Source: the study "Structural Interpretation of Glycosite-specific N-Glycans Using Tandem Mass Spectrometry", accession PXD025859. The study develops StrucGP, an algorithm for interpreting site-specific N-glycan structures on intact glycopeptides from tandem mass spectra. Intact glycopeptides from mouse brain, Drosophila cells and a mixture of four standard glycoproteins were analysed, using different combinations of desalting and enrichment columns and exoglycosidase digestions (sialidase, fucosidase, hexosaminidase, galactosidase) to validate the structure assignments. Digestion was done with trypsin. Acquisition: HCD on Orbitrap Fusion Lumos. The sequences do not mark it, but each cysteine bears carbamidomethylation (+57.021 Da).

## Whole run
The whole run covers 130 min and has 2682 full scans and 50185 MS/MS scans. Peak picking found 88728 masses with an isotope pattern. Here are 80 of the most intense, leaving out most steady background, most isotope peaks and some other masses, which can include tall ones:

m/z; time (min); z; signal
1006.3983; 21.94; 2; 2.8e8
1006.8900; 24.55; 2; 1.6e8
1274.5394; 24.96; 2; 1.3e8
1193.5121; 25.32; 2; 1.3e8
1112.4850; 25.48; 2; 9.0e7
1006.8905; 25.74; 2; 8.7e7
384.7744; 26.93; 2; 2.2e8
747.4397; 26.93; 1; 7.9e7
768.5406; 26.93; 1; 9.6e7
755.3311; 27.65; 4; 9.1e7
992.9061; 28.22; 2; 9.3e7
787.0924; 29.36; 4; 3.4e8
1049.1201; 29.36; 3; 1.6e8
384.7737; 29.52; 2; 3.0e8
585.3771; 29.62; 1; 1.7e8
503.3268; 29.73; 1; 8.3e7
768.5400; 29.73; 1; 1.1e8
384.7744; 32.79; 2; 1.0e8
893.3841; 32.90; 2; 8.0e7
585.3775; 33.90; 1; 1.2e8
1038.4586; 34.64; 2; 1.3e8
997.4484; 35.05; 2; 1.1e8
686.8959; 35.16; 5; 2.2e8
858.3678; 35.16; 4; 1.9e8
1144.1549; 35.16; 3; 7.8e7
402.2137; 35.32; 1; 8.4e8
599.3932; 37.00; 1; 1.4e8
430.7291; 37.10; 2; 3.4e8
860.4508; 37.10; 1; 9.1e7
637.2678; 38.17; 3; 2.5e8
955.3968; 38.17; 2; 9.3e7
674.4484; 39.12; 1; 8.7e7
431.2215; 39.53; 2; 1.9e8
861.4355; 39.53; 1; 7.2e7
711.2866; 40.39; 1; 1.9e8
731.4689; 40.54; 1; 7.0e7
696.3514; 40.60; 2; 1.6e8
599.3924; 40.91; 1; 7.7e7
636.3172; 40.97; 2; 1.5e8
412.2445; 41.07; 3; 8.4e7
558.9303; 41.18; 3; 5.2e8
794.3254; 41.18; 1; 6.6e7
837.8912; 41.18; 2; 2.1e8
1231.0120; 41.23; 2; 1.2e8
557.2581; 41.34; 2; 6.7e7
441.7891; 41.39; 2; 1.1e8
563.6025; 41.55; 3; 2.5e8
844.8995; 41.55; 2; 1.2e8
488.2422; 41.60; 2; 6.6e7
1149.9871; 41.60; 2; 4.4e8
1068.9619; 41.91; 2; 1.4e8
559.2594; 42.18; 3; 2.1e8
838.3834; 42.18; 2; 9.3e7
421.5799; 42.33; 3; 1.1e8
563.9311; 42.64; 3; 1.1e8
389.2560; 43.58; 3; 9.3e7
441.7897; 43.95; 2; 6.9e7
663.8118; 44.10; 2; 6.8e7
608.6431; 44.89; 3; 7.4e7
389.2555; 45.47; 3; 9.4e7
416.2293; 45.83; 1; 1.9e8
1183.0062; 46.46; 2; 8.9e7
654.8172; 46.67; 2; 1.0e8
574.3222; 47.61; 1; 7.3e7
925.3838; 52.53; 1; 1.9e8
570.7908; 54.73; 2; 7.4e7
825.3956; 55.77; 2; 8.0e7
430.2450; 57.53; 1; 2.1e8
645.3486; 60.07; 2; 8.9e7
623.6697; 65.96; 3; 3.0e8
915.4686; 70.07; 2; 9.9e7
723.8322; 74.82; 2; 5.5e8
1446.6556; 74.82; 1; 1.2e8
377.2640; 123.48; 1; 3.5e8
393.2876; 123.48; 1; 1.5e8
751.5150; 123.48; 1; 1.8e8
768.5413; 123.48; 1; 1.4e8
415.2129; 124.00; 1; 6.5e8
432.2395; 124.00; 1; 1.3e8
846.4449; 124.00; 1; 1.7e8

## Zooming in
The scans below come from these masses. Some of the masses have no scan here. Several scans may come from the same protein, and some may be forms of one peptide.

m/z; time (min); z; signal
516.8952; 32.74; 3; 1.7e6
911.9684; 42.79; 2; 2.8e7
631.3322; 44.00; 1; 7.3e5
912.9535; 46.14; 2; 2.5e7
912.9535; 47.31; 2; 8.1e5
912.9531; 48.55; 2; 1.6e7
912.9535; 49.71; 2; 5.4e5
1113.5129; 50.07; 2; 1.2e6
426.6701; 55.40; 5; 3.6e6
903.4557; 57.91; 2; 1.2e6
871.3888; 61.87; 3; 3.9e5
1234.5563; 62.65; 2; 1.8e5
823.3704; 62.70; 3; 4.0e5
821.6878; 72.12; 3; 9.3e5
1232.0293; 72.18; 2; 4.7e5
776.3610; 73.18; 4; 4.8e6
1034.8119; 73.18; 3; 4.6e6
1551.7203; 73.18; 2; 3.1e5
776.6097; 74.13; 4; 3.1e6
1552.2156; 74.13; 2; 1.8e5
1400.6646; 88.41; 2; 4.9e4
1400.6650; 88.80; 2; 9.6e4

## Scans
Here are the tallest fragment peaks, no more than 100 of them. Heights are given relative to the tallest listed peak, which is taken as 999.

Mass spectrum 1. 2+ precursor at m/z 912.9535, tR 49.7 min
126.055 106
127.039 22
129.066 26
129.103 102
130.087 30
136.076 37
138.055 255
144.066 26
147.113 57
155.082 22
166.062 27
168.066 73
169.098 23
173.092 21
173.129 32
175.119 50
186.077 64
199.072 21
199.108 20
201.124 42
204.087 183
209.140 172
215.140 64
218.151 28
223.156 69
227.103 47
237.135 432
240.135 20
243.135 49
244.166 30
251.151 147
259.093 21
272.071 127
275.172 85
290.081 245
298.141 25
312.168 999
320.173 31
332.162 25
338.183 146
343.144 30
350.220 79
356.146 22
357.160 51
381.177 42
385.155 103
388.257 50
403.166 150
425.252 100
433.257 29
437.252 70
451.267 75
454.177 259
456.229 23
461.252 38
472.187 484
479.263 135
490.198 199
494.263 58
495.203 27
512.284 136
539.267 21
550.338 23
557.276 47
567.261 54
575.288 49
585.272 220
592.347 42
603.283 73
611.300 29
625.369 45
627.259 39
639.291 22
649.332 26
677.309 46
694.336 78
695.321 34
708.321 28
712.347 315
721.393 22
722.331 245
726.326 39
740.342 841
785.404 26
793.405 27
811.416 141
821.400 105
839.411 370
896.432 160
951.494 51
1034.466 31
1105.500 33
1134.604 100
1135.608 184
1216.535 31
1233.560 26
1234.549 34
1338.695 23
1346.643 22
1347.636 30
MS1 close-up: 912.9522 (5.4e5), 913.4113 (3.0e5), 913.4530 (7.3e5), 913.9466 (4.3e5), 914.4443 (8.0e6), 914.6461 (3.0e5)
Proposed peptide: EIVHIQAGQ[+0.9840]CGNQ[+0.9840]IGAK, 0.50; or EIVHIQAGQCGN[+0.9840]Q[+0.9840]IGAK, 0.10; or EIVHLQAGQCGN[+0.9840]Q[+0.9840]IGAK, 0.10; or EIVHIQAGQ[+0.9840]CGN[+0.9840]QIGAK, 0.10
Identified fragments for the leading candidate: y1 = 147.11 | y2 = 218.15 | y3 = 275.17 | y4 = 388.26 | y10 = 1034.47 | y11 = 1105.50 | y12 = 1233.56 | y13 = 1346.64 | b2 = 243.14 | b4 = 479.26 | b5 = 592.35 | y1-H2O = 129.10 | y1-NH3 = 130.09 | y2-NH3 = 201.12 | y12-NH3 = 1216.54 | b4-H2O = 461.25 | a2 = 215.14 | a4 = 451.27 | y13 13C = 1347.64

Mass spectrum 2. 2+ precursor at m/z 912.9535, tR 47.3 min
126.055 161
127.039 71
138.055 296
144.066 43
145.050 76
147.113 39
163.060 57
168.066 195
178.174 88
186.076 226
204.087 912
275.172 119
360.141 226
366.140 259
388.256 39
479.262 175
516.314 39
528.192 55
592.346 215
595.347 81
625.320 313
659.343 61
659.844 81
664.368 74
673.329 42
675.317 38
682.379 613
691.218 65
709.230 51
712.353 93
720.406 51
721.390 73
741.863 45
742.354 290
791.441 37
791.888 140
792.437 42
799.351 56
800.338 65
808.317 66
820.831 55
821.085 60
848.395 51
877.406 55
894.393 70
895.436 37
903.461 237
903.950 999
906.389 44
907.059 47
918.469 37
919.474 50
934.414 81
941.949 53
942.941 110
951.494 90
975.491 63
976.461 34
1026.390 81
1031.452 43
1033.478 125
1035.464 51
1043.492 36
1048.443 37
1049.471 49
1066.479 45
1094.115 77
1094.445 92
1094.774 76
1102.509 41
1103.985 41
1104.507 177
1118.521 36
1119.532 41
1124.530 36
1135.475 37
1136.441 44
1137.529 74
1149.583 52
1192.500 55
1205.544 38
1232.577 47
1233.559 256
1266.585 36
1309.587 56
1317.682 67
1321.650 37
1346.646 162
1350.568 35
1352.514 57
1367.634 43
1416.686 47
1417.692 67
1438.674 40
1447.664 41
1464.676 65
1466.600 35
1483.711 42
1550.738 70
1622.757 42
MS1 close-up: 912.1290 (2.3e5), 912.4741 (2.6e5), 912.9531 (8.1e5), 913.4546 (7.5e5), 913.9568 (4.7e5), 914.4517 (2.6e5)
Proposed peptide: EIVHIQ[+0.9840]AGQCGN[+0.9840]QIGAK, 0.50; or EIVHLQ[+0.9840]AGQCGN[+0.9840]QIGAK, 0.50
Leucine and isoleucine cannot be told apart here.
Identified fragments for the leading candidate: y1 = 147.11 | y3 = 275.17 | y4 = 388.26 | y5 = 516.31 | y8 = 848.40 | y9 = 976.46 | y10 = 1033.48 | y11 = 1104.51 | y12 = 1233.56 | y13 = 1346.65 | y14 = 1483.71 | y14²⁺ = 742.35 | y15²⁺ = 791.89 | b4 = 479.26 | b5 = 592.35 | b6 = 721.39 | b7 = 792.44 | b10 = 1137.53 | b12 = 1309.59 | b14 = 1550.74 | b10-H2O = 1119.53 | prec-H2O²⁺ = 903.95

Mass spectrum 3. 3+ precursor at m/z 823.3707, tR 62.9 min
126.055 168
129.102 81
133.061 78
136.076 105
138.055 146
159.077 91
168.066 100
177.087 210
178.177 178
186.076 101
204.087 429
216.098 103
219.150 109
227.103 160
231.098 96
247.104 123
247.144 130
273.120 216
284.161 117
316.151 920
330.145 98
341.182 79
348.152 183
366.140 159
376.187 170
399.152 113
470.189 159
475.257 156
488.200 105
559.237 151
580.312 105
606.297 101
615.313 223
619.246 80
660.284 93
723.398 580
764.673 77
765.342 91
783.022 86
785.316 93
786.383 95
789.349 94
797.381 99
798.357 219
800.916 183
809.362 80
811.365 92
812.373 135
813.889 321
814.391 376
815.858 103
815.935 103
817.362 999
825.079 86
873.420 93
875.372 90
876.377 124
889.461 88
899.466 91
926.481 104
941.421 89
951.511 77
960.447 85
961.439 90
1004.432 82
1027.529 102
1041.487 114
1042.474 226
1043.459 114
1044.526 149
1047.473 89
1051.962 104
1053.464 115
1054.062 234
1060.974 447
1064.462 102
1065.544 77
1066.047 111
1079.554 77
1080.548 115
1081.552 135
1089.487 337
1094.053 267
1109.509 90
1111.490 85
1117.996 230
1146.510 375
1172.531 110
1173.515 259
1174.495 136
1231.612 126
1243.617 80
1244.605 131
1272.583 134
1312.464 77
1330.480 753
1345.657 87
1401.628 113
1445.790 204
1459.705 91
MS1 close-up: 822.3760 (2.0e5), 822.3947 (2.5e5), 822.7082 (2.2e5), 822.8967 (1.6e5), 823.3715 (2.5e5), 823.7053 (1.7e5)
Proposed peptide: KESESCDCLQGFQLTHSLGGGTG, 0.90
Identified fragments: y2 = 177.09 | y5 = 348.15 | y9 = 786.38 | y10 = 899.47 | y11 = 1027.53 | y13 = 1231.61 | b10²⁺ = 619.25 | b13²⁺ = 785.32 | b17²⁺ = 1004.43 | b18²⁺ = 1060.97 | b19²⁺ = 1089.49 | b20²⁺ = 1118.00 | b21²⁺ = 1146.51 | y2-H2O = 159.08 | y3-H2O = 216.10 | y4-H2O = 273.12 | y5-H2O = 330.15 | y20-H2O²⁺ = 1053.46 | b18-H2O²⁺ = 1051.96 | prec-H2O³⁺ = 817.36

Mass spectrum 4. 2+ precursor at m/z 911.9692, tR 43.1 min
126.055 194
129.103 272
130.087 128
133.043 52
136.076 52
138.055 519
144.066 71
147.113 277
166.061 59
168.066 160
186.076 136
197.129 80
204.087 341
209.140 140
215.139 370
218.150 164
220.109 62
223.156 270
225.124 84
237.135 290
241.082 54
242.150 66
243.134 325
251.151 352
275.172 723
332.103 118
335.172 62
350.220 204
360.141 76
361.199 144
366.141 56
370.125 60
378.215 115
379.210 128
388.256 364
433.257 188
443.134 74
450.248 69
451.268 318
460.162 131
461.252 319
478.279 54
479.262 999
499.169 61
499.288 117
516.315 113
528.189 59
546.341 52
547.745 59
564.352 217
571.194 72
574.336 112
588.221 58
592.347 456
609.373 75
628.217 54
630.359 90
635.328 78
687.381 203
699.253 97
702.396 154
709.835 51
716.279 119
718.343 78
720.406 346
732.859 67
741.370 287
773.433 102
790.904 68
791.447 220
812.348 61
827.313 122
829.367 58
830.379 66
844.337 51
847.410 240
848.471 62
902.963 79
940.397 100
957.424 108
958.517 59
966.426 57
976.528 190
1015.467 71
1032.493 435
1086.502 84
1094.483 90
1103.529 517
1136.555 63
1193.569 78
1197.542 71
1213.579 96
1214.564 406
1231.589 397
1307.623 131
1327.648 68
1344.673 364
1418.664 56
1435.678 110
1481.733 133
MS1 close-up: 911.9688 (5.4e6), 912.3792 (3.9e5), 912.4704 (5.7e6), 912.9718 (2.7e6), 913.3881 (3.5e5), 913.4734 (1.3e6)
Proposed peptide: EIVHIQAGQCGNQIGAK, 0.50; or EIVHLQAGQCGNQIGAK, 0.50
Leucine and isoleucine cannot be told apart here.
Identified fragments for the leading candidate: y1 = 147.11 | y2 = 218.15 | y3 = 275.17 | y4 = 388.26 | y5 = 516.32 | y6 = 630.36 | y7 = 687.38 | y8 = 847.41 | y10 = 1032.49 | y11 = 1103.53 | y12 = 1231.59 | y13 = 1344.67 | y14 = 1481.73 | y14²⁺ = 741.37 | y15²⁺ = 790.90 | b2 = 243.13 | b4 = 479.26 | b5 = 592.35 | b6 = 720.41 | b7 = 791.45 | b8 = 848.47 | b9 = 976.53 | b10 = 1136.56 | b11 = 1193.57 | b12 = 1307.62 | b13 = 1435.68 | b13²⁺ = 718.34 | y1-H2O = 129.10 | y1-NH3 = 130.09 | y5-NH3 = 499.29 | y8-NH3 = 830.38 | y10-NH3 = 1015.47 | y11-NH3 = 1086.50 | y12-NH3 = 1214.56 | y13-NH3 = 1327.65 | y14-NH3²⁺ = 732.86 | b2-H2O = 225.12 | b4-H2O = 461.25 | b5-H2O = 574.34 | b6-H2O = 702.40 | b7-H2O = 773.43 | b9-H2O = 958.52 | b13-NH3 = 1418.66 | b13-NH3²⁺ = 709.84 | a2 = 215.14 | a4 = 451.27 | a5 = 564.35 | prec-H2O²⁺ = 902.96 | int VH-CO = 209.14 | int HI-CO = 223.16 | int VH = 237.14 | int IQ = 242.15 | int HI = 251.15 | int CGN = 332.10 | int IVH = 350.22 | int HIQ = 379.21 | int HIQA = 450.25 | int QCGN = 460.16 | int VHIQ = 478.28 | C(cam) immonium = 133.04

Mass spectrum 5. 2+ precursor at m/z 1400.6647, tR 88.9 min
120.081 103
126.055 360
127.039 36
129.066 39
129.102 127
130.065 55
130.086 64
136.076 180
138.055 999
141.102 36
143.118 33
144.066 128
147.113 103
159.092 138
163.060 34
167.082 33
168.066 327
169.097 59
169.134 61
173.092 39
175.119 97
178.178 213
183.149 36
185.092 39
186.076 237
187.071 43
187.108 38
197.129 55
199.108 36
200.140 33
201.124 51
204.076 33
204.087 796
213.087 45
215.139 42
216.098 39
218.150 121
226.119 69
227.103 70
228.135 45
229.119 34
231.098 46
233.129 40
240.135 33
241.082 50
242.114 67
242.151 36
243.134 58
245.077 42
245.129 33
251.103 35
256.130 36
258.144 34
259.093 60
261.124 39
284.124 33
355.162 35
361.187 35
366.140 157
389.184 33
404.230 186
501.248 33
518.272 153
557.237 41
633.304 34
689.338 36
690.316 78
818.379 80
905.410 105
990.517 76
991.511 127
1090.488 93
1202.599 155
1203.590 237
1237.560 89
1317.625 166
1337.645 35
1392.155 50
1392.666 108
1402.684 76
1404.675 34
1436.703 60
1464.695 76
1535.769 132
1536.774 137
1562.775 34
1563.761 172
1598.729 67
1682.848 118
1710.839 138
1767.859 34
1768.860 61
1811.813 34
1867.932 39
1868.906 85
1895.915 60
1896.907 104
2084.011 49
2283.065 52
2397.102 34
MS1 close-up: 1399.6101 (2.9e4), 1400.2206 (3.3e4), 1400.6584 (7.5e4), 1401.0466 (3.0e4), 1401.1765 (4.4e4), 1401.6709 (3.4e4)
Proposed peptide: SGPFGQIFRPDN[+0.9840]FVFGQSGAGN[+0.9840]NWAK, 0.95
Identified fragments: y1 = 147.11 | y2 = 218.15 | y3 = 404.23 | y4 = 518.27 | y5 = 633.30 | y6 = 690.32 | y8 = 818.38 | y9 = 905.41 | y11 = 1090.49 | y12 = 1237.56 | y15 = 1598.73 | b3 = 242.11 | b4 = 389.18 | b9 = 990.52 | b11 = 1202.60 | b12 = 1317.63 | b13 = 1464.70 | b14 = 1563.76 | b15 = 1710.84 | b16 = 1767.86 | b17 = 1895.92 | b22 = 2283.07 | b23 = 2397.10 | y1-H2O = 129.10 | y1-NH3 = 130.09 | y2-H2O = 200.14 | y2-NH3 = 201.12 | y4-NH3 = 501.25 | b6-NH3 = 557.24 | a4 = 361.19 | a13 = 1436.70 | a14 = 1535.77 | a15 = 1682.85 | prec-NH3²⁺ = 1392.16 | int SGA = 216.10 | F immonium = 120.08 | W immonium = 159.09 | prec-NH3²⁺ 13C = 1392.67 | a14 13C = 1536.77 | b16 13C = 1768.86 | b17 13C = 1896.91

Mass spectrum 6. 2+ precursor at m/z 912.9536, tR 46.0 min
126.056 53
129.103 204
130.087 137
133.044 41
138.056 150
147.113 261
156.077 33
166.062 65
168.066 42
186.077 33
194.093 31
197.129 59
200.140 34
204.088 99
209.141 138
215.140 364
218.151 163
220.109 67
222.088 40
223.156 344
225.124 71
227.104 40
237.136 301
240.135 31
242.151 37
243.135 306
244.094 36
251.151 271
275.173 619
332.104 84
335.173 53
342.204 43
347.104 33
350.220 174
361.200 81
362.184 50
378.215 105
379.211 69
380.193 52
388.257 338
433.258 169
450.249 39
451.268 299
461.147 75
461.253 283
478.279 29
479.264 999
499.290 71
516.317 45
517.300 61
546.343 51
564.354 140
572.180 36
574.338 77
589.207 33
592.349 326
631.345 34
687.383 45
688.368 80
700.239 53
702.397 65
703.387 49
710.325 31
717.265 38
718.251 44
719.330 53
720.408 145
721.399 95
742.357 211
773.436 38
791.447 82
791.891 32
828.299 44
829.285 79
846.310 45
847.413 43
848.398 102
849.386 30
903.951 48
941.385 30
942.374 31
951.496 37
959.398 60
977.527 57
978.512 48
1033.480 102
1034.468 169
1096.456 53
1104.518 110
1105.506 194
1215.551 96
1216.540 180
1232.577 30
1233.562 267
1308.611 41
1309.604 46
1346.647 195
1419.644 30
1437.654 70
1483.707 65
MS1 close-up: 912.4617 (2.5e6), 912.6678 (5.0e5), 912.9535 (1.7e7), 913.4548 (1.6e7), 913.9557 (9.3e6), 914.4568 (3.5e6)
Proposed peptide: EIVHIQAGQ[+0.9840]CGN[+0.9840]QIGAK, 0.35; or EIVHIQAGQ[+0.9840]CGNQ[+0.9840]IGAK, 0.30; or EIVHLQAGQ[+0.9840]CGNQ[+0.9840]IGAK, 0.30
Identified fragments for the leading candidate: y1 = 147.11 | y2 = 218.15 | y3 = 275.17 | y4 = 388.26 | y5 = 516.32 | y6 = 631.35 | y7 = 688.37 | y8 = 848.40 | y10 = 1034.47 | y11 = 1105.51 | y12 = 1233.56 | y13 = 1346.65 | y14 = 1483.71 | y14²⁺ = 742.36 | y15²⁺ = 791.89 | b2 = 243.14 | b3 = 342.20 | b4 = 479.26 | b5 = 592.35 | b6 = 720.41 | b7 = 791.45 | b12 = 1309.60 | b13 = 1437.65 | b13²⁺ = 719.33 | y1-H2O = 129.10 | y1-NH3 = 130.09 | y2-H2O = 200.14 | y5-NH3 = 499.29 | y12-NH3 = 1216.54 | b2-H2O = 225.12 | b4-H2O = 461.25 | b5-H2O = 574.34 | b6-H2O = 702.40 | b6-NH3 = 703.39 | b7-H2O = 773.44 | b13-H2O = 1419.64 | b13-H2O²⁺ = 710.33 | a2 = 215.14 | a4 = 451.27 | a5 = 564.35 | prec-H2O²⁺ = 903.95 | int VH-CO = 209.14 | int HI-CO = 223.16 | int VH = 237.14 | int IQ = 242.15 | int N[+0.9840]Q = 244.09 | int HI = 251.15 | int GQ[+0.9840]C = 347.10 | int IVH = 350.22 | int HIQ = 379.21 | int HIQA = 450.25 | int CGN[+0.9840]Q = 461.15 | int VHIQ = 478.28 | C(cam) immonium = 133.04

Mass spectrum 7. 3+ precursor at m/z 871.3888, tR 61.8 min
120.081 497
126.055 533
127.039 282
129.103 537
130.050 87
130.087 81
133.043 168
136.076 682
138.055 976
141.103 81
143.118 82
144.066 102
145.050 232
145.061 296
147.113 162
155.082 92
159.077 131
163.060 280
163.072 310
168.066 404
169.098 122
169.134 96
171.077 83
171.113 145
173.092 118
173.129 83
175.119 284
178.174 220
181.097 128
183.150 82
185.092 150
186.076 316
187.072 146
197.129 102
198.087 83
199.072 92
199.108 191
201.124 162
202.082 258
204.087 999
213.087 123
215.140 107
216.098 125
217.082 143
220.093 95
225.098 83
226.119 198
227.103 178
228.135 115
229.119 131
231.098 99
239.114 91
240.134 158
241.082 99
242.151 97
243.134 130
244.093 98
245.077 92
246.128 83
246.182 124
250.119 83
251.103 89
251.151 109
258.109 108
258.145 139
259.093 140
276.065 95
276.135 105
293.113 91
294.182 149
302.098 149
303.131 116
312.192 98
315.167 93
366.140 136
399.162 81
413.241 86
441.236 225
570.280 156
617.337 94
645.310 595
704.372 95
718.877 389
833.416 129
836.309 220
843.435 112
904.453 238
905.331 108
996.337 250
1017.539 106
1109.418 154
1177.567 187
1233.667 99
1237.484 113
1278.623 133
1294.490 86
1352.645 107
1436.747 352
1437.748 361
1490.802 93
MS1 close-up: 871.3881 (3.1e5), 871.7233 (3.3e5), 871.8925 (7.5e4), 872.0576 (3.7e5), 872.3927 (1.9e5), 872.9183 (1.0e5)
Proposed peptide: KESESCDCLQGFQLTHSLGGGTGSG, 0.90
Identified fragments: y2 = 163.07 | y3 = 220.09 | b2 = 258.15 | b3²⁺ = 173.09 | b7 = 836.31 | b8 = 996.34 | b9 = 1109.42 | b10 = 1237.48 | b11 = 1294.49 | y2-H2O = 145.06 | y3-H2O = 202.08 | y4-H2O = 303.13 | b2-H2O = 240.13 | F immonium = 120.08 | C(cam) immonium = 133.04

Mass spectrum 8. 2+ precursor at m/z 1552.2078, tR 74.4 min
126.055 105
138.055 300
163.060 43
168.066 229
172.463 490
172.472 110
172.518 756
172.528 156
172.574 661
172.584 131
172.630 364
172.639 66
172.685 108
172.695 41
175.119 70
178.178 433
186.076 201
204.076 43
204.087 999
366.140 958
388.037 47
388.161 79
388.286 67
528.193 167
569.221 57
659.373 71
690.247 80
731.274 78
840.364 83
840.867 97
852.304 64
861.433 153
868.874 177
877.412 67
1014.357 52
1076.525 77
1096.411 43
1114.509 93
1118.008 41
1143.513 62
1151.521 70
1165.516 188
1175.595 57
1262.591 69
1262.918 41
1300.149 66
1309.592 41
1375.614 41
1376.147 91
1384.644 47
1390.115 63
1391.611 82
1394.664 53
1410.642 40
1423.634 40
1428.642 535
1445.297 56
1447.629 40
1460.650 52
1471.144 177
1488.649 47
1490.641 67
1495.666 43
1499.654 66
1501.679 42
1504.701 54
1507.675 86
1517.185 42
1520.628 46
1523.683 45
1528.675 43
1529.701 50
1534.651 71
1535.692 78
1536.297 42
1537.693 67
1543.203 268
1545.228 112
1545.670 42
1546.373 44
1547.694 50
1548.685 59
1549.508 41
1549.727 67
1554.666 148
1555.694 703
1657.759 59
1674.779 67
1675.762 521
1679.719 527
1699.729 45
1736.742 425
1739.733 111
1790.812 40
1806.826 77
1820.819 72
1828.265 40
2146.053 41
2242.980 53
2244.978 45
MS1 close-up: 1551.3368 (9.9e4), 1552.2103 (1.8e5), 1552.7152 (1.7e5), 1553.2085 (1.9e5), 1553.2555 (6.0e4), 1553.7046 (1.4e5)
Proposed peptide: FWEVISDEHGIDPTGSYHGDSDLQ[+0.9840]LER, 0.75
Identified fragments: y1 = 175.12 | y5 = 659.37 | y7 = 861.43 | y15 = 1675.76 | b7 = 877.41 | b9 = 1143.51 | b12 = 1428.64 | b20 = 2242.98 | b21²⁺ = 1165.52 | y15-H2O = 1657.76 | b12-H2O = 1410.64 | b13-H2O = 1507.68 | b25-H2O²⁺ = 1391.61 | prec-H2O²⁺ = 1543.20

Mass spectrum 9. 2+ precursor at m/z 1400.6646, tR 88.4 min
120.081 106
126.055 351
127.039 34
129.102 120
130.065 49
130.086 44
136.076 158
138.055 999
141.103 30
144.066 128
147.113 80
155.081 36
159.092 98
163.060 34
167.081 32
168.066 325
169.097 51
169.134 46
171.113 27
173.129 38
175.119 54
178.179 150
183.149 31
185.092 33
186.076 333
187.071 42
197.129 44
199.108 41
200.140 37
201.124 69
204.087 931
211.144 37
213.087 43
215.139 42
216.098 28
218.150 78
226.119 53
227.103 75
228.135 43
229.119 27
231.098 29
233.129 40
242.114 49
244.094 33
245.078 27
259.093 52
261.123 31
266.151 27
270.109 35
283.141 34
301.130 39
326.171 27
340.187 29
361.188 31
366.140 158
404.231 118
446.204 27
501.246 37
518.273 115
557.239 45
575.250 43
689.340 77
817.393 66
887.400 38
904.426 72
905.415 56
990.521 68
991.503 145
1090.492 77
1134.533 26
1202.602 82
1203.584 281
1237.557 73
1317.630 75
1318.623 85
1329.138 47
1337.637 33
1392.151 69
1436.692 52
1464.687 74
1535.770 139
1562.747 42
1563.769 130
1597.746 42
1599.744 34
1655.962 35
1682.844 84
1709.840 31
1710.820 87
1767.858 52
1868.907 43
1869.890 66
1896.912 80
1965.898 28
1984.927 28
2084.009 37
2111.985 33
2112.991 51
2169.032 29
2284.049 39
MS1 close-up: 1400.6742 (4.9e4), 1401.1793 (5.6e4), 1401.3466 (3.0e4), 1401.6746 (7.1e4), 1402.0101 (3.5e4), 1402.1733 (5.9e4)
Same precursor as scan 5 and at about the same time. A modification may sit on another residue here, which would move the fragments between the two sites. The peaks in common include that scan's b15, b16, y1, y2, y3, y4, y11 and y12.
Proposed peptide: SGPFGQ[+0.9840]IFRPDNFVFGQ[+0.9840]SGAGNNWAK, 0.99
Identified fragments: y1 = 147.11 | y2 = 218.15 | y3 = 404.23 | y4 = 518.27 | y6 = 689.34 | y8 = 817.39 | y9 = 904.43 | y11 = 1090.49 | y12 = 1237.56 | y15 = 1597.75 | y17²⁺ = 905.42 | y19 = 2112.99 | b3 = 242.11 | b5 = 446.20 | b6 = 575.25 | b9 = 991.50 | b11 = 1203.58 | b12 = 1317.63 | b13 = 1464.69 | b14 = 1563.77 | b15 = 1710.82 | b16 = 1767.86 | b17 = 1896.91 | b20 = 2111.99 | b21 = 2169.03 | y1-H2O = 129.10 | y1-NH3 = 130.09 | y2-H2O = 200.14 | y2-NH3 = 201.12 | y4-NH3 = 501.25 | y9-NH3 = 887.40 | y13-H2O = 1318.62 | b6-H2O = 557.24 | a13 = 1436.69 | a14 = 1535.77 | a15 = 1682.84 | a17 = 1868.91 | prec-NH3²⁺ = 1392.15 | int SGA = 216.10 | int NFV = 361.19 | F immonium = 120.08 | W immonium = 159.09

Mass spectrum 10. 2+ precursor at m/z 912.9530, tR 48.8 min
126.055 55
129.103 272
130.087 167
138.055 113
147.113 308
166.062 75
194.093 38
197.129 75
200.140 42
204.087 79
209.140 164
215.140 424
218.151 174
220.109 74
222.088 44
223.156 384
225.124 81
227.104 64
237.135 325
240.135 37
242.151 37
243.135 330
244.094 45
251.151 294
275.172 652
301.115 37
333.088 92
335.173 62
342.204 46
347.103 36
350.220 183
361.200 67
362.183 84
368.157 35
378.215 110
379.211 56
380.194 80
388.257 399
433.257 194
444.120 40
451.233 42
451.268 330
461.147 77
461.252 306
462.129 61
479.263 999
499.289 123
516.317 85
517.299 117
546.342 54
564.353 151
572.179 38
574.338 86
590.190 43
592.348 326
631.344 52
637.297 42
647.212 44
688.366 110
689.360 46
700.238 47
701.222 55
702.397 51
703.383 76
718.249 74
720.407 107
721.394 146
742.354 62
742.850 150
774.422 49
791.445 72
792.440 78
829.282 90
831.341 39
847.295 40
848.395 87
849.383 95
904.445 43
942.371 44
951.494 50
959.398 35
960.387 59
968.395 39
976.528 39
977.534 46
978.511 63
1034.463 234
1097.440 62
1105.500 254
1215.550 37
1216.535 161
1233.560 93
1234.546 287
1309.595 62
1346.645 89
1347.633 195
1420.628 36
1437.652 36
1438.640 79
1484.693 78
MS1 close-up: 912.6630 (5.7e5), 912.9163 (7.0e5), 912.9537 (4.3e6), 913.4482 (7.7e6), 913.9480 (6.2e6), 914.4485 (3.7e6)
Proposed peptide: EIVHIQAGQ[+0.9840]CGN[+0.9840]QIGAK, 0.45; or EIVHLQAGQ[+0.9840]CGN[+0.9840]QIGAK, 0.45; or EIVHIQAGQ[+0.9840]CGNQ[+0.9840]IGAK, 0.05
Identified fragments for the leading candidate: y1 = 147.11 | y2 = 218.15 | y3 = 275.17 | y4 = 388.26 | y5 = 516.32 | y6 = 631.34 | y7 = 688.37 | y8 = 848.40 | y10 = 1034.46 | y11 = 1105.50 | y12 = 1233.56 | y13 = 1346.65 | y14²⁺ = 742.35 | b2 = 243.14 | b3 = 342.20 | b4 = 479.26 | b5 = 592.35 | b6 = 720.41 | b7 = 791.45 | b12 = 1309.60 | b13 = 1437.65 | y1-H2O = 129.10 | y1-NH3 = 130.09 | y2-H2O = 200.14 | y5-NH3 = 499.29 | y12-NH3 = 1216.54 | b2-H2O = 225.12 | b4-H2O = 461.25 | b5-H2O = 574.34 | b6-H2O = 702.40 | b6-NH3 = 703.38 | b7-NH3 = 774.42 | b13-NH3 = 1420.63 | a2 = 215.14 | a4 = 451.27 | a5 = 564.35 | prec-NH3²⁺ = 904.45 | int VH-CO = 209.14 | int HI-CO = 223.16 | int VH = 237.14 | int IQ = 242.15 | int N[+0.9840]Q = 244.09 | int HI = 251.15 | int GN[+0.9840]Q = 301.12 | int CGN[+0.9840] = 333.09 | int GQ[+0.9840]C = 347.10 | int IVH = 350.22 | int HIQ = 379.21 | int CGN[+0.9840]Q = 461.15 | int Q[+0.9840]CGN[+0.9840] = 462.13

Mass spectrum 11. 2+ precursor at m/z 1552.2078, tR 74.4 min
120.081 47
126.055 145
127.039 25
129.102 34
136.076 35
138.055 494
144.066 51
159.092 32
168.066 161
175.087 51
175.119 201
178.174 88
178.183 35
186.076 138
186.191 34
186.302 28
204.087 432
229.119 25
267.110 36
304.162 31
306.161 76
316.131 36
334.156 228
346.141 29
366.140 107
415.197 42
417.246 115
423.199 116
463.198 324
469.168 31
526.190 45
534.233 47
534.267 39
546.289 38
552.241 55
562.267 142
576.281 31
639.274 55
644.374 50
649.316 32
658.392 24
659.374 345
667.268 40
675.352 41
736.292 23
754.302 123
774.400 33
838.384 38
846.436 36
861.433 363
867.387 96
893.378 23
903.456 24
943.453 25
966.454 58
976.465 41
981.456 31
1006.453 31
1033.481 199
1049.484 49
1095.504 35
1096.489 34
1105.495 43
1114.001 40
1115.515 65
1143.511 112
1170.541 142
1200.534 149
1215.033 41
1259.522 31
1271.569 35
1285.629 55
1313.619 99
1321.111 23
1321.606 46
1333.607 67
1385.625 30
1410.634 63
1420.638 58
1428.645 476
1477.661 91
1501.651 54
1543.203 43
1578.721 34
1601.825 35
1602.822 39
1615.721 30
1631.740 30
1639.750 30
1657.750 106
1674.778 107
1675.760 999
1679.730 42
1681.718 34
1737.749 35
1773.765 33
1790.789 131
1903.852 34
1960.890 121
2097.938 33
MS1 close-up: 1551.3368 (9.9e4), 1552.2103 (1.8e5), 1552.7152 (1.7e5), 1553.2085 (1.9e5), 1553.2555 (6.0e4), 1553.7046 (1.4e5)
Proposed peptide: FWEVISDEHGIDPTGSYHGDSDLQ[+0.9840]LER, 0.99
Identified fragments: y1 = 175.12 | y2 = 304.16 | y3 = 417.25 | y4 = 546.29 | y5 = 659.37 | y6 = 774.40 | y7 = 861.43 | y8 = 976.47 | y9 = 1033.48 | y10 = 1170.54 | y11 = 1333.61 | y12 = 1420.64 | y13 = 1477.66 | y15 = 1675.76 | y15²⁺ = 838.38 | y16 = 1790.79 | y18 = 1960.89 | y19 = 2097.94 | y19²⁺ = 1049.48 | y20²⁺ = 1114.00 | y22²⁺ = 1215.03 | y23²⁺ = 1271.57 | y24²⁺ = 1321.11 | y25²⁺ = 1385.63 | b2 = 334.16 | b3 = 463.20 | b4 = 562.27 | b5 = 675.35 | b8 = 1006.45 | b9 = 1143.51 | b10 = 1200.53 | b11 = 1313.62 | b12 = 1428.65 | y15-H2O = 1657.75 | y16-NH3 = 1773.77 | y20-NH3²⁺ = 1105.50 | b12-H2O = 1410.63 | a2 = 306.16 | a9 = 1115.52 | a11 = 1285.63 | prec-H2O²⁺ = 1543.20 | int EV = 229.12 | int EH = 267.11 | int WE = 316.13 | int WEV = 415.20 | int HGID = 423.20 | int SDEH = 469.17 | F immonium = 120.08 | Y immonium = 136.08 | W immonium = 159.09 | y24²⁺ 13C = 1321.61

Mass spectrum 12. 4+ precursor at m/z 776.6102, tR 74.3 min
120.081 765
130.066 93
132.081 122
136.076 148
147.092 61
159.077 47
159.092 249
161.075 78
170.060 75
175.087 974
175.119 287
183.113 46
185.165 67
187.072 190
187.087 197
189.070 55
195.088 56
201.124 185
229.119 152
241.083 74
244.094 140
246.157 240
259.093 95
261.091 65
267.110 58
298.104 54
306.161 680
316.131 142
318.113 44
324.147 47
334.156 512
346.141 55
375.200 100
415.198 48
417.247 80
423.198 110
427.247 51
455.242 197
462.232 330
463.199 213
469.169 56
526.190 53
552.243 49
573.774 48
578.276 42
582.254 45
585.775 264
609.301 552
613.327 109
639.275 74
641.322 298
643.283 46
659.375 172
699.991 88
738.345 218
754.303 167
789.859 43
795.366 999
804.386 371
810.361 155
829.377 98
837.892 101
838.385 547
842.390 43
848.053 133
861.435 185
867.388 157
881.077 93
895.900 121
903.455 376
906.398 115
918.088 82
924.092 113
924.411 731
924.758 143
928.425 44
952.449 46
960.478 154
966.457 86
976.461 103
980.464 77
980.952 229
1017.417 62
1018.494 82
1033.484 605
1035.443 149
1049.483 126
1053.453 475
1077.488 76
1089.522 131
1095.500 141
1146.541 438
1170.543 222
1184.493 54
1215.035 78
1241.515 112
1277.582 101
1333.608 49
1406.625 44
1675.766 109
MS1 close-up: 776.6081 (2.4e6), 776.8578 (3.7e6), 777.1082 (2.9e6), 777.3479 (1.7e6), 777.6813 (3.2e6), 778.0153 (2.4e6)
The same neutral mass as scan 11, at another charge and at about the same time. The peaks in common include that scan's y8, y9, y10, y11, y15, y15²⁺, y19²⁺ and y22²⁺.
Proposed peptide: FWEVISDEHGIDPTGSYHGDSDLQ[+0.9840]LER, 0.95
Identified fragments: y1 = 175.12 | y3 = 417.25 | y5 = 659.38 | y7 = 861.44 | y8 = 976.46 | y9 = 1033.48 | y10 = 1170.54 | y10²⁺ = 585.78 | y11 = 1333.61 | y14²⁺ = 789.86 | y15 = 1675.77 | y15²⁺ = 838.39 | y16²⁺ = 895.90 | y17²⁺ = 952.45 | y18²⁺ = 980.95 | y19²⁺ = 1049.48 | y19³⁺ = 699.99 | y22²⁺ = 1215.04 | y22³⁺ = 810.36 | y23³⁺ = 848.05 | y24³⁺ = 881.08 | y25³⁺ = 924.09 | b2 = 334.16 | b3 = 463.20 | b15²⁺ = 842.39 | y15-H2O²⁺ = 829.38 | a2 = 306.16 | int WEV = 415.20 | int HGID = 423.20 | int SDEH = 469.17 | int PTGSYH = 643.28 | F immonium = 120.08 | Y immonium = 136.08 | W immonium = 159.09

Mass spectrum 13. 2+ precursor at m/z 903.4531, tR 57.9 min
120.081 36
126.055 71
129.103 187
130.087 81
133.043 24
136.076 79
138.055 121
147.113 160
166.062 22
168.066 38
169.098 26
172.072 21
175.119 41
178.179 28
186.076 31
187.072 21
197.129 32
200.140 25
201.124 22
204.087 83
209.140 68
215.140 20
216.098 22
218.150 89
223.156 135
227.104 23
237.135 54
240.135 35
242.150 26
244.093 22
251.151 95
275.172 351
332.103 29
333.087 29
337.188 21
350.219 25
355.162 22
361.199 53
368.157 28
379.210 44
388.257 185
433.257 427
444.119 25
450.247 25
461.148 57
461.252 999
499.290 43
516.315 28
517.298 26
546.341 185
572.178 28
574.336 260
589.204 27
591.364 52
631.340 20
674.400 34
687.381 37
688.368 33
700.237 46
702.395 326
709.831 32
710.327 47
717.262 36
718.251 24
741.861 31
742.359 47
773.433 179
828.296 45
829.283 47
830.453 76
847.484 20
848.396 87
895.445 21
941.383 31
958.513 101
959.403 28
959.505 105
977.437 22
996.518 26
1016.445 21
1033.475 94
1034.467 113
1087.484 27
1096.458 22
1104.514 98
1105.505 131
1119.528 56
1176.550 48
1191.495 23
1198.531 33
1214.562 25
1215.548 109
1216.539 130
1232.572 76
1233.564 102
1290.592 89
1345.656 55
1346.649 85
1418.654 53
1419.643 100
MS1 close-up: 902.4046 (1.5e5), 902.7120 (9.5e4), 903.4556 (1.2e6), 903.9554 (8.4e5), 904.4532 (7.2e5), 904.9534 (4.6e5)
Proposed peptide: EIVHIQAGQ[-17.0265]CGNQIGAK, 0.75
Identified fragments: y1 = 147.11 | y2 = 218.15 | y3 = 275.17 | y4 = 388.26 | y5 = 516.32 | y7 = 687.38 | y12 = 1214.56 | b9 = 959.51 | b10 = 1119.53 | b11 = 1176.55 | b12 = 1290.59 | b13 = 1418.65 | b13²⁺ = 709.83 | y1-H2O = 129.10 | y1-NH3 = 130.09 | y2-H2O = 200.14 | y2-NH3 = 201.12 | y5-NH3 = 499.29 | b4-H2O = 461.25 | b5-H2O = 574.34 | b6-H2O = 702.40 | b7-H2O = 773.43 | b8-H2O = 830.45 | a2 = 215.14 | int GN = 172.07 | int VH-CO = 209.14 | int HI-CO = 223.16 | int VH = 237.14 | int IQ = 242.15 | int HI = 251.15 | int CGN = 332.10 | int IVH = 350.22 | int QAGQ[-17.0265] = 368.16 | int HIQ = 379.21 | int HIQA = 450.25 | C(cam) immonium = 133.04 | b13²⁺ 13C = 710.33

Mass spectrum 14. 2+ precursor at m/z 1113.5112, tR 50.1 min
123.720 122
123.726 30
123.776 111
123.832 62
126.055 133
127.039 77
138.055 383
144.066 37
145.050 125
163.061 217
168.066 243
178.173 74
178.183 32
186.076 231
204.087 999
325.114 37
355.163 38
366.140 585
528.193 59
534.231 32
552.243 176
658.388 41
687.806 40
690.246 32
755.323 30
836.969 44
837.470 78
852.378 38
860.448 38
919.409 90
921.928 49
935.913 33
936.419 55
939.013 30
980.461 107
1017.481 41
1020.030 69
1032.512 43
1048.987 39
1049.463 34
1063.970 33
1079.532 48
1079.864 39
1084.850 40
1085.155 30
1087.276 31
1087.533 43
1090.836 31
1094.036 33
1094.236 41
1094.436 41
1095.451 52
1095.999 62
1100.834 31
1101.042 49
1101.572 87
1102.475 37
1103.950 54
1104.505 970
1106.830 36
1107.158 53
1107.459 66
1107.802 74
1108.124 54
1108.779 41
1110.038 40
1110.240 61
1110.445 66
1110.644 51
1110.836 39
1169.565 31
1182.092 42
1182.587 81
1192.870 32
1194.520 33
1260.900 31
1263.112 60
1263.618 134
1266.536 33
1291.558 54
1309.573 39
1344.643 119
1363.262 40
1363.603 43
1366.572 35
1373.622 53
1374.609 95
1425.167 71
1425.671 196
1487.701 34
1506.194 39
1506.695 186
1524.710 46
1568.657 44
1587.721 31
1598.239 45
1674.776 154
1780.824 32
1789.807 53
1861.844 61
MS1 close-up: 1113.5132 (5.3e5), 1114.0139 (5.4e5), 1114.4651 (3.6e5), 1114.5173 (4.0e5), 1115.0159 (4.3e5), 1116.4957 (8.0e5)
Proposed peptide: EHGIDPTGSYHGDSDLQLER, 0.55
Identified fragments: y5 = 658.39 | y7 = 860.45 | y9 = 1032.51 | y10 = 1169.57 | y15 = 1674.78 | y16 = 1789.81 | y18²⁺ = 980.46 | y19²⁺ = 1048.99 | b5 = 552.24 | b11 = 1194.52 | b13 = 1366.57 | b5-H2O = 534.23 | prec-H2O²⁺ = 1104.51

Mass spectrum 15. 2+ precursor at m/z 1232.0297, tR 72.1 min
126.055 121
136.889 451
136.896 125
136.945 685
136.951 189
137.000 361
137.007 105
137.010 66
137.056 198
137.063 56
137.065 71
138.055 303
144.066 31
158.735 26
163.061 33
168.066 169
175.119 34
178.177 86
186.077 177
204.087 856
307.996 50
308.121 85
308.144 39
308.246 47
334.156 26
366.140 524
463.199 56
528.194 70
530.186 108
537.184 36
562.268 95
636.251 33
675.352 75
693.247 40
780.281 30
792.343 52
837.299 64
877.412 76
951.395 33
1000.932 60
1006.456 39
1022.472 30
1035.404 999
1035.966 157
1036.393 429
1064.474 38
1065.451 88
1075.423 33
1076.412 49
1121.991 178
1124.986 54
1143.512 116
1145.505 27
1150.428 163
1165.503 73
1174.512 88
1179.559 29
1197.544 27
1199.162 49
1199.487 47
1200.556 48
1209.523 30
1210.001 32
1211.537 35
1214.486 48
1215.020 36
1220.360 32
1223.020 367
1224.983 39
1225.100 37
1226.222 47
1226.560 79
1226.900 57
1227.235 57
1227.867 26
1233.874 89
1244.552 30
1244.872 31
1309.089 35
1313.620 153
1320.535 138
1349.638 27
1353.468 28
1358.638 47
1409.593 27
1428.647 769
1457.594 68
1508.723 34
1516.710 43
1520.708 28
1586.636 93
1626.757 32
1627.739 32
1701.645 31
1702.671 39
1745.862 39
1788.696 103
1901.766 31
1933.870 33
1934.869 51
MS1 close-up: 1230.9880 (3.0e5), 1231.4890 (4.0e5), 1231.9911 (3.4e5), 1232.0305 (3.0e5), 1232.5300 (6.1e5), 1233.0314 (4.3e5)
Relative to scan 11, the neutral mass is about 640.36 Da lighter. Shared peaks include that scan's b2, b3, b4, b5, b8, b9, b11 and b12. Moved by the same mass: scan 11's y10 to 530.19 (y5 here), y11 to 693.25 (y6 here), y12 to 780.28 (y7 here), y13 to 837.30 (y8 here), y15 to 1035.40 (y10 here).
Proposed peptide: FWEVISDEHGIDPTGSYHGDSD, 0.99
Identified fragments: y5 = 530.19 | y6 = 693.25 | y7 = 780.28 | y8 = 837.30 | y10 = 1035.40 | y11 = 1150.43 | y13 = 1320.54 | y14 = 1457.59 | y15 = 1586.64 | y17 = 1788.70 | y18 = 1901.77 | y18²⁺ = 951.40 | y19²⁺ = 1000.93 | y20²⁺ = 1065.45 | b2 = 334.16 | b3 = 463.20 | b4 = 562.27 | b5 = 675.35 | b7 = 877.41 | b8 = 1006.46 | b9 = 1143.51 | b11 = 1313.62 | b12 = 1428.65 | b14 = 1626.76 | b17 = 1933.87 | b18²⁺ = 1035.97 | b19²⁺ = 1064.47 | b20²⁺ = 1121.99 | b21²⁺ = 1165.50 | prec-H2O²⁺ = 1223.02 | b17 13C = 1934.87

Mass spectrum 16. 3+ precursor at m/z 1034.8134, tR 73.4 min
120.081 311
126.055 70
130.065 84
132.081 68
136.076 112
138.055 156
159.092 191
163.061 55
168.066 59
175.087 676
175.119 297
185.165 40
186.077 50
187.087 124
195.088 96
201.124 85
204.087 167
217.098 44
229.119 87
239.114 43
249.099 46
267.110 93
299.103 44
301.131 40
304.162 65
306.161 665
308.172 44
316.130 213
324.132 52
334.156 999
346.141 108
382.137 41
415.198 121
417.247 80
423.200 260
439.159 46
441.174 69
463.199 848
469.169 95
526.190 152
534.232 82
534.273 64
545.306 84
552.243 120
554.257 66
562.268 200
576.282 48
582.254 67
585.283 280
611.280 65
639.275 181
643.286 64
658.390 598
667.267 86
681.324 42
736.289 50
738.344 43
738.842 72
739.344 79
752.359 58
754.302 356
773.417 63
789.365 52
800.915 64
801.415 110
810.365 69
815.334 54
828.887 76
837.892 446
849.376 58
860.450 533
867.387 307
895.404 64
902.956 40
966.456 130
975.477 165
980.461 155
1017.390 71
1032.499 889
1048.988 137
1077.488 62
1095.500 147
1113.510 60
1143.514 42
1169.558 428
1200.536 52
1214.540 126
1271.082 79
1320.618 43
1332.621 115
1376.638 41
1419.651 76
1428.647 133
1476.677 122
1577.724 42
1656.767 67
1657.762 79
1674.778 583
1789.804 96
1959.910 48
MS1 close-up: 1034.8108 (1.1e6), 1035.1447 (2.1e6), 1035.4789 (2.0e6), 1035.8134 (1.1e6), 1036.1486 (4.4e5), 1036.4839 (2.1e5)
Against scan 11, the neutral mass is about 0.98 Da lighter. Recurring here: scan 11's b3, b4, b9, b10, b12, y1, y2 and y3. Moved by the same mass: that scan's y4 to 545.31, y5 to 658.39, y6 to 773.42, y7 to 860.45, y8 to 975.48.
Proposed peptide: FWEVISDEHGIDPTGSYHGDSDLQLER, 0.99
Identified fragments: y1 = 175.12 | y2 = 304.16 | y3 = 417.25 | y4 = 545.31 | y5 = 658.39 | y6 = 773.42 | y7 = 860.45 | y8 = 975.48 | y9 = 1032.50 | y10 = 1169.56 | y10²⁺ = 585.28 | y11 = 1332.62 | y12 = 1419.65 | y13 = 1476.68 | y13²⁺ = 738.84 | y14 = 1577.72 | y14²⁺ = 789.37 | y15 = 1674.78 | y15²⁺ = 837.89 | y16 = 1789.80 | y16²⁺ = 895.40 | y18 = 1959.91 | y18²⁺ = 980.46 | y19²⁺ = 1048.99 | y20²⁺ = 1113.51 | y22²⁺ = 1214.54 | y23²⁺ = 1271.08 | y24²⁺ = 1320.62 | b2 = 334.16 | b3 = 463.20 | b4 = 562.27 | b9 = 1143.51 | b10 = 1200.54 | b12 = 1428.65 | y10-H2O²⁺ = 576.28 | y15-H2O = 1656.77 | y15-NH3 = 1657.76 | y15-H2O²⁺ = 828.89 | a2 = 306.16 | a4 = 534.27 | int HG = 195.09 | int IS = 201.12 | int EV = 229.12 | int EH-CO = 239.11 | int EH-H2O = 249.10 | int EH = 267.11 | int YH = 301.13 | int HGI = 308.17 | int WE = 316.13 | int EHG = 324.13 | int DEH = 382.14 | int WEV = 415.20 | int HGID = 423.20 | int DEHG = 439.16 | int SDEH = 469.17 | int PTGSYH = 643.29 | F immonium = 120.08 | Y immonium = 136.08 | W immonium = 159.09 | y13²⁺ 13C = 739.34

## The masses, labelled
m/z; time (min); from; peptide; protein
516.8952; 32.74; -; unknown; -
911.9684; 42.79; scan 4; EIVHIQAGQCGNQIGAK (I or L uncertain); Tubb2a (or a close relative)
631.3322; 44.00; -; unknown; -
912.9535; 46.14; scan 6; EIVHIQAGQ[+0.9840]CGN[+0.9840]QIGAK (site uncertain); Tubb2a (or a close relative)
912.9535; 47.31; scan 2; EIVHIQ[+0.9840]AGQCGN[+0.9840]QIGAK (I or L uncertain); Tubb2a (or a close relative)
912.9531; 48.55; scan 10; EIVHIQAGQ[+0.9840]CGN[+0.9840]QIGAK (site uncertain); Tubb2a (or a close relative)
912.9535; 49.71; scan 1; EIVHIQAGQ[+0.9840]CGNQ[+0.9840]IGAK (site uncertain); Tubb2a (or a close relative)
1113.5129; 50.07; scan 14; EHGIDPTGSYHGDSDLQLER (uncertain); Tubb2a (or a close relative), if the peptide is right
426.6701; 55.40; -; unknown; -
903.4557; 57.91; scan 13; EIVHIQAGQ[-17.0265]CGNQIGAK (uncertain); Tubb2a (or a close relative), if the peptide is right
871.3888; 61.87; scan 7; KESESCDCLQGFQLTHSLGGGTGSG; Tubb2a (or a close relative)
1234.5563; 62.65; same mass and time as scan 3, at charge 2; KESESCDCLQGFQLTHSLGGGTG; Tubb2a (or a close relative)
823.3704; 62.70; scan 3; KESESCDCLQGFQLTHSLGGGTG; Tubb2a (or a close relative)
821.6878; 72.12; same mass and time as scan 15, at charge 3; FWEVISDEHGIDPTGSYHGDSD; Tubb2a (or a close relative)
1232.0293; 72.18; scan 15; FWEVISDEHGIDPTGSYHGDSD; Tubb2a (or a close relative)
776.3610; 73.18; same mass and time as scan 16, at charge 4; FWEVISDEHGIDPTGSYHGDSDLQLER; Tubb2a (or a close relative)
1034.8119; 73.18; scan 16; FWEVISDEHGIDPTGSYHGDSDLQLER; Tubb2a (or a close relative)
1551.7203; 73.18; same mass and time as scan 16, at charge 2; FWEVISDEHGIDPTGSYHGDSDLQLER; Tubb2a (or a close relative)
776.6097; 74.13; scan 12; FWEVISDEHGIDPTGSYHGDSDLQ[+0.9840]LER; Tubb2a (or a close relative)
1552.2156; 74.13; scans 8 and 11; FWEVISDEHGIDPTGSYHGDSDLQ[+0.9840]LER; Tubb2a (or a close relative)
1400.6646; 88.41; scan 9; SGPFGQ[+0.9840]IFRPDNFVFGQ[+0.9840]SGAGNNWAK; Tubb2a (or a close relative)
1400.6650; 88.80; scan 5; SGPFGQIFRPDN[+0.9840]FVFGQSGAGN[+0.9840]NWAK; Tubb2a (or a close relative)

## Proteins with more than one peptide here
- Scans 1, 2, 3, 4, 5, 6, 7, 9, 10, 11, 12, 15 and 16: 6 peptides of Tubulin beta-2A chain (Tubb2a, Q7TMM9). These scans cover residues 3-46, 78-103 and 122-146 of its 445 residues. Each could also come from a close relative. Scans 8, 13 and 14 may belong here too.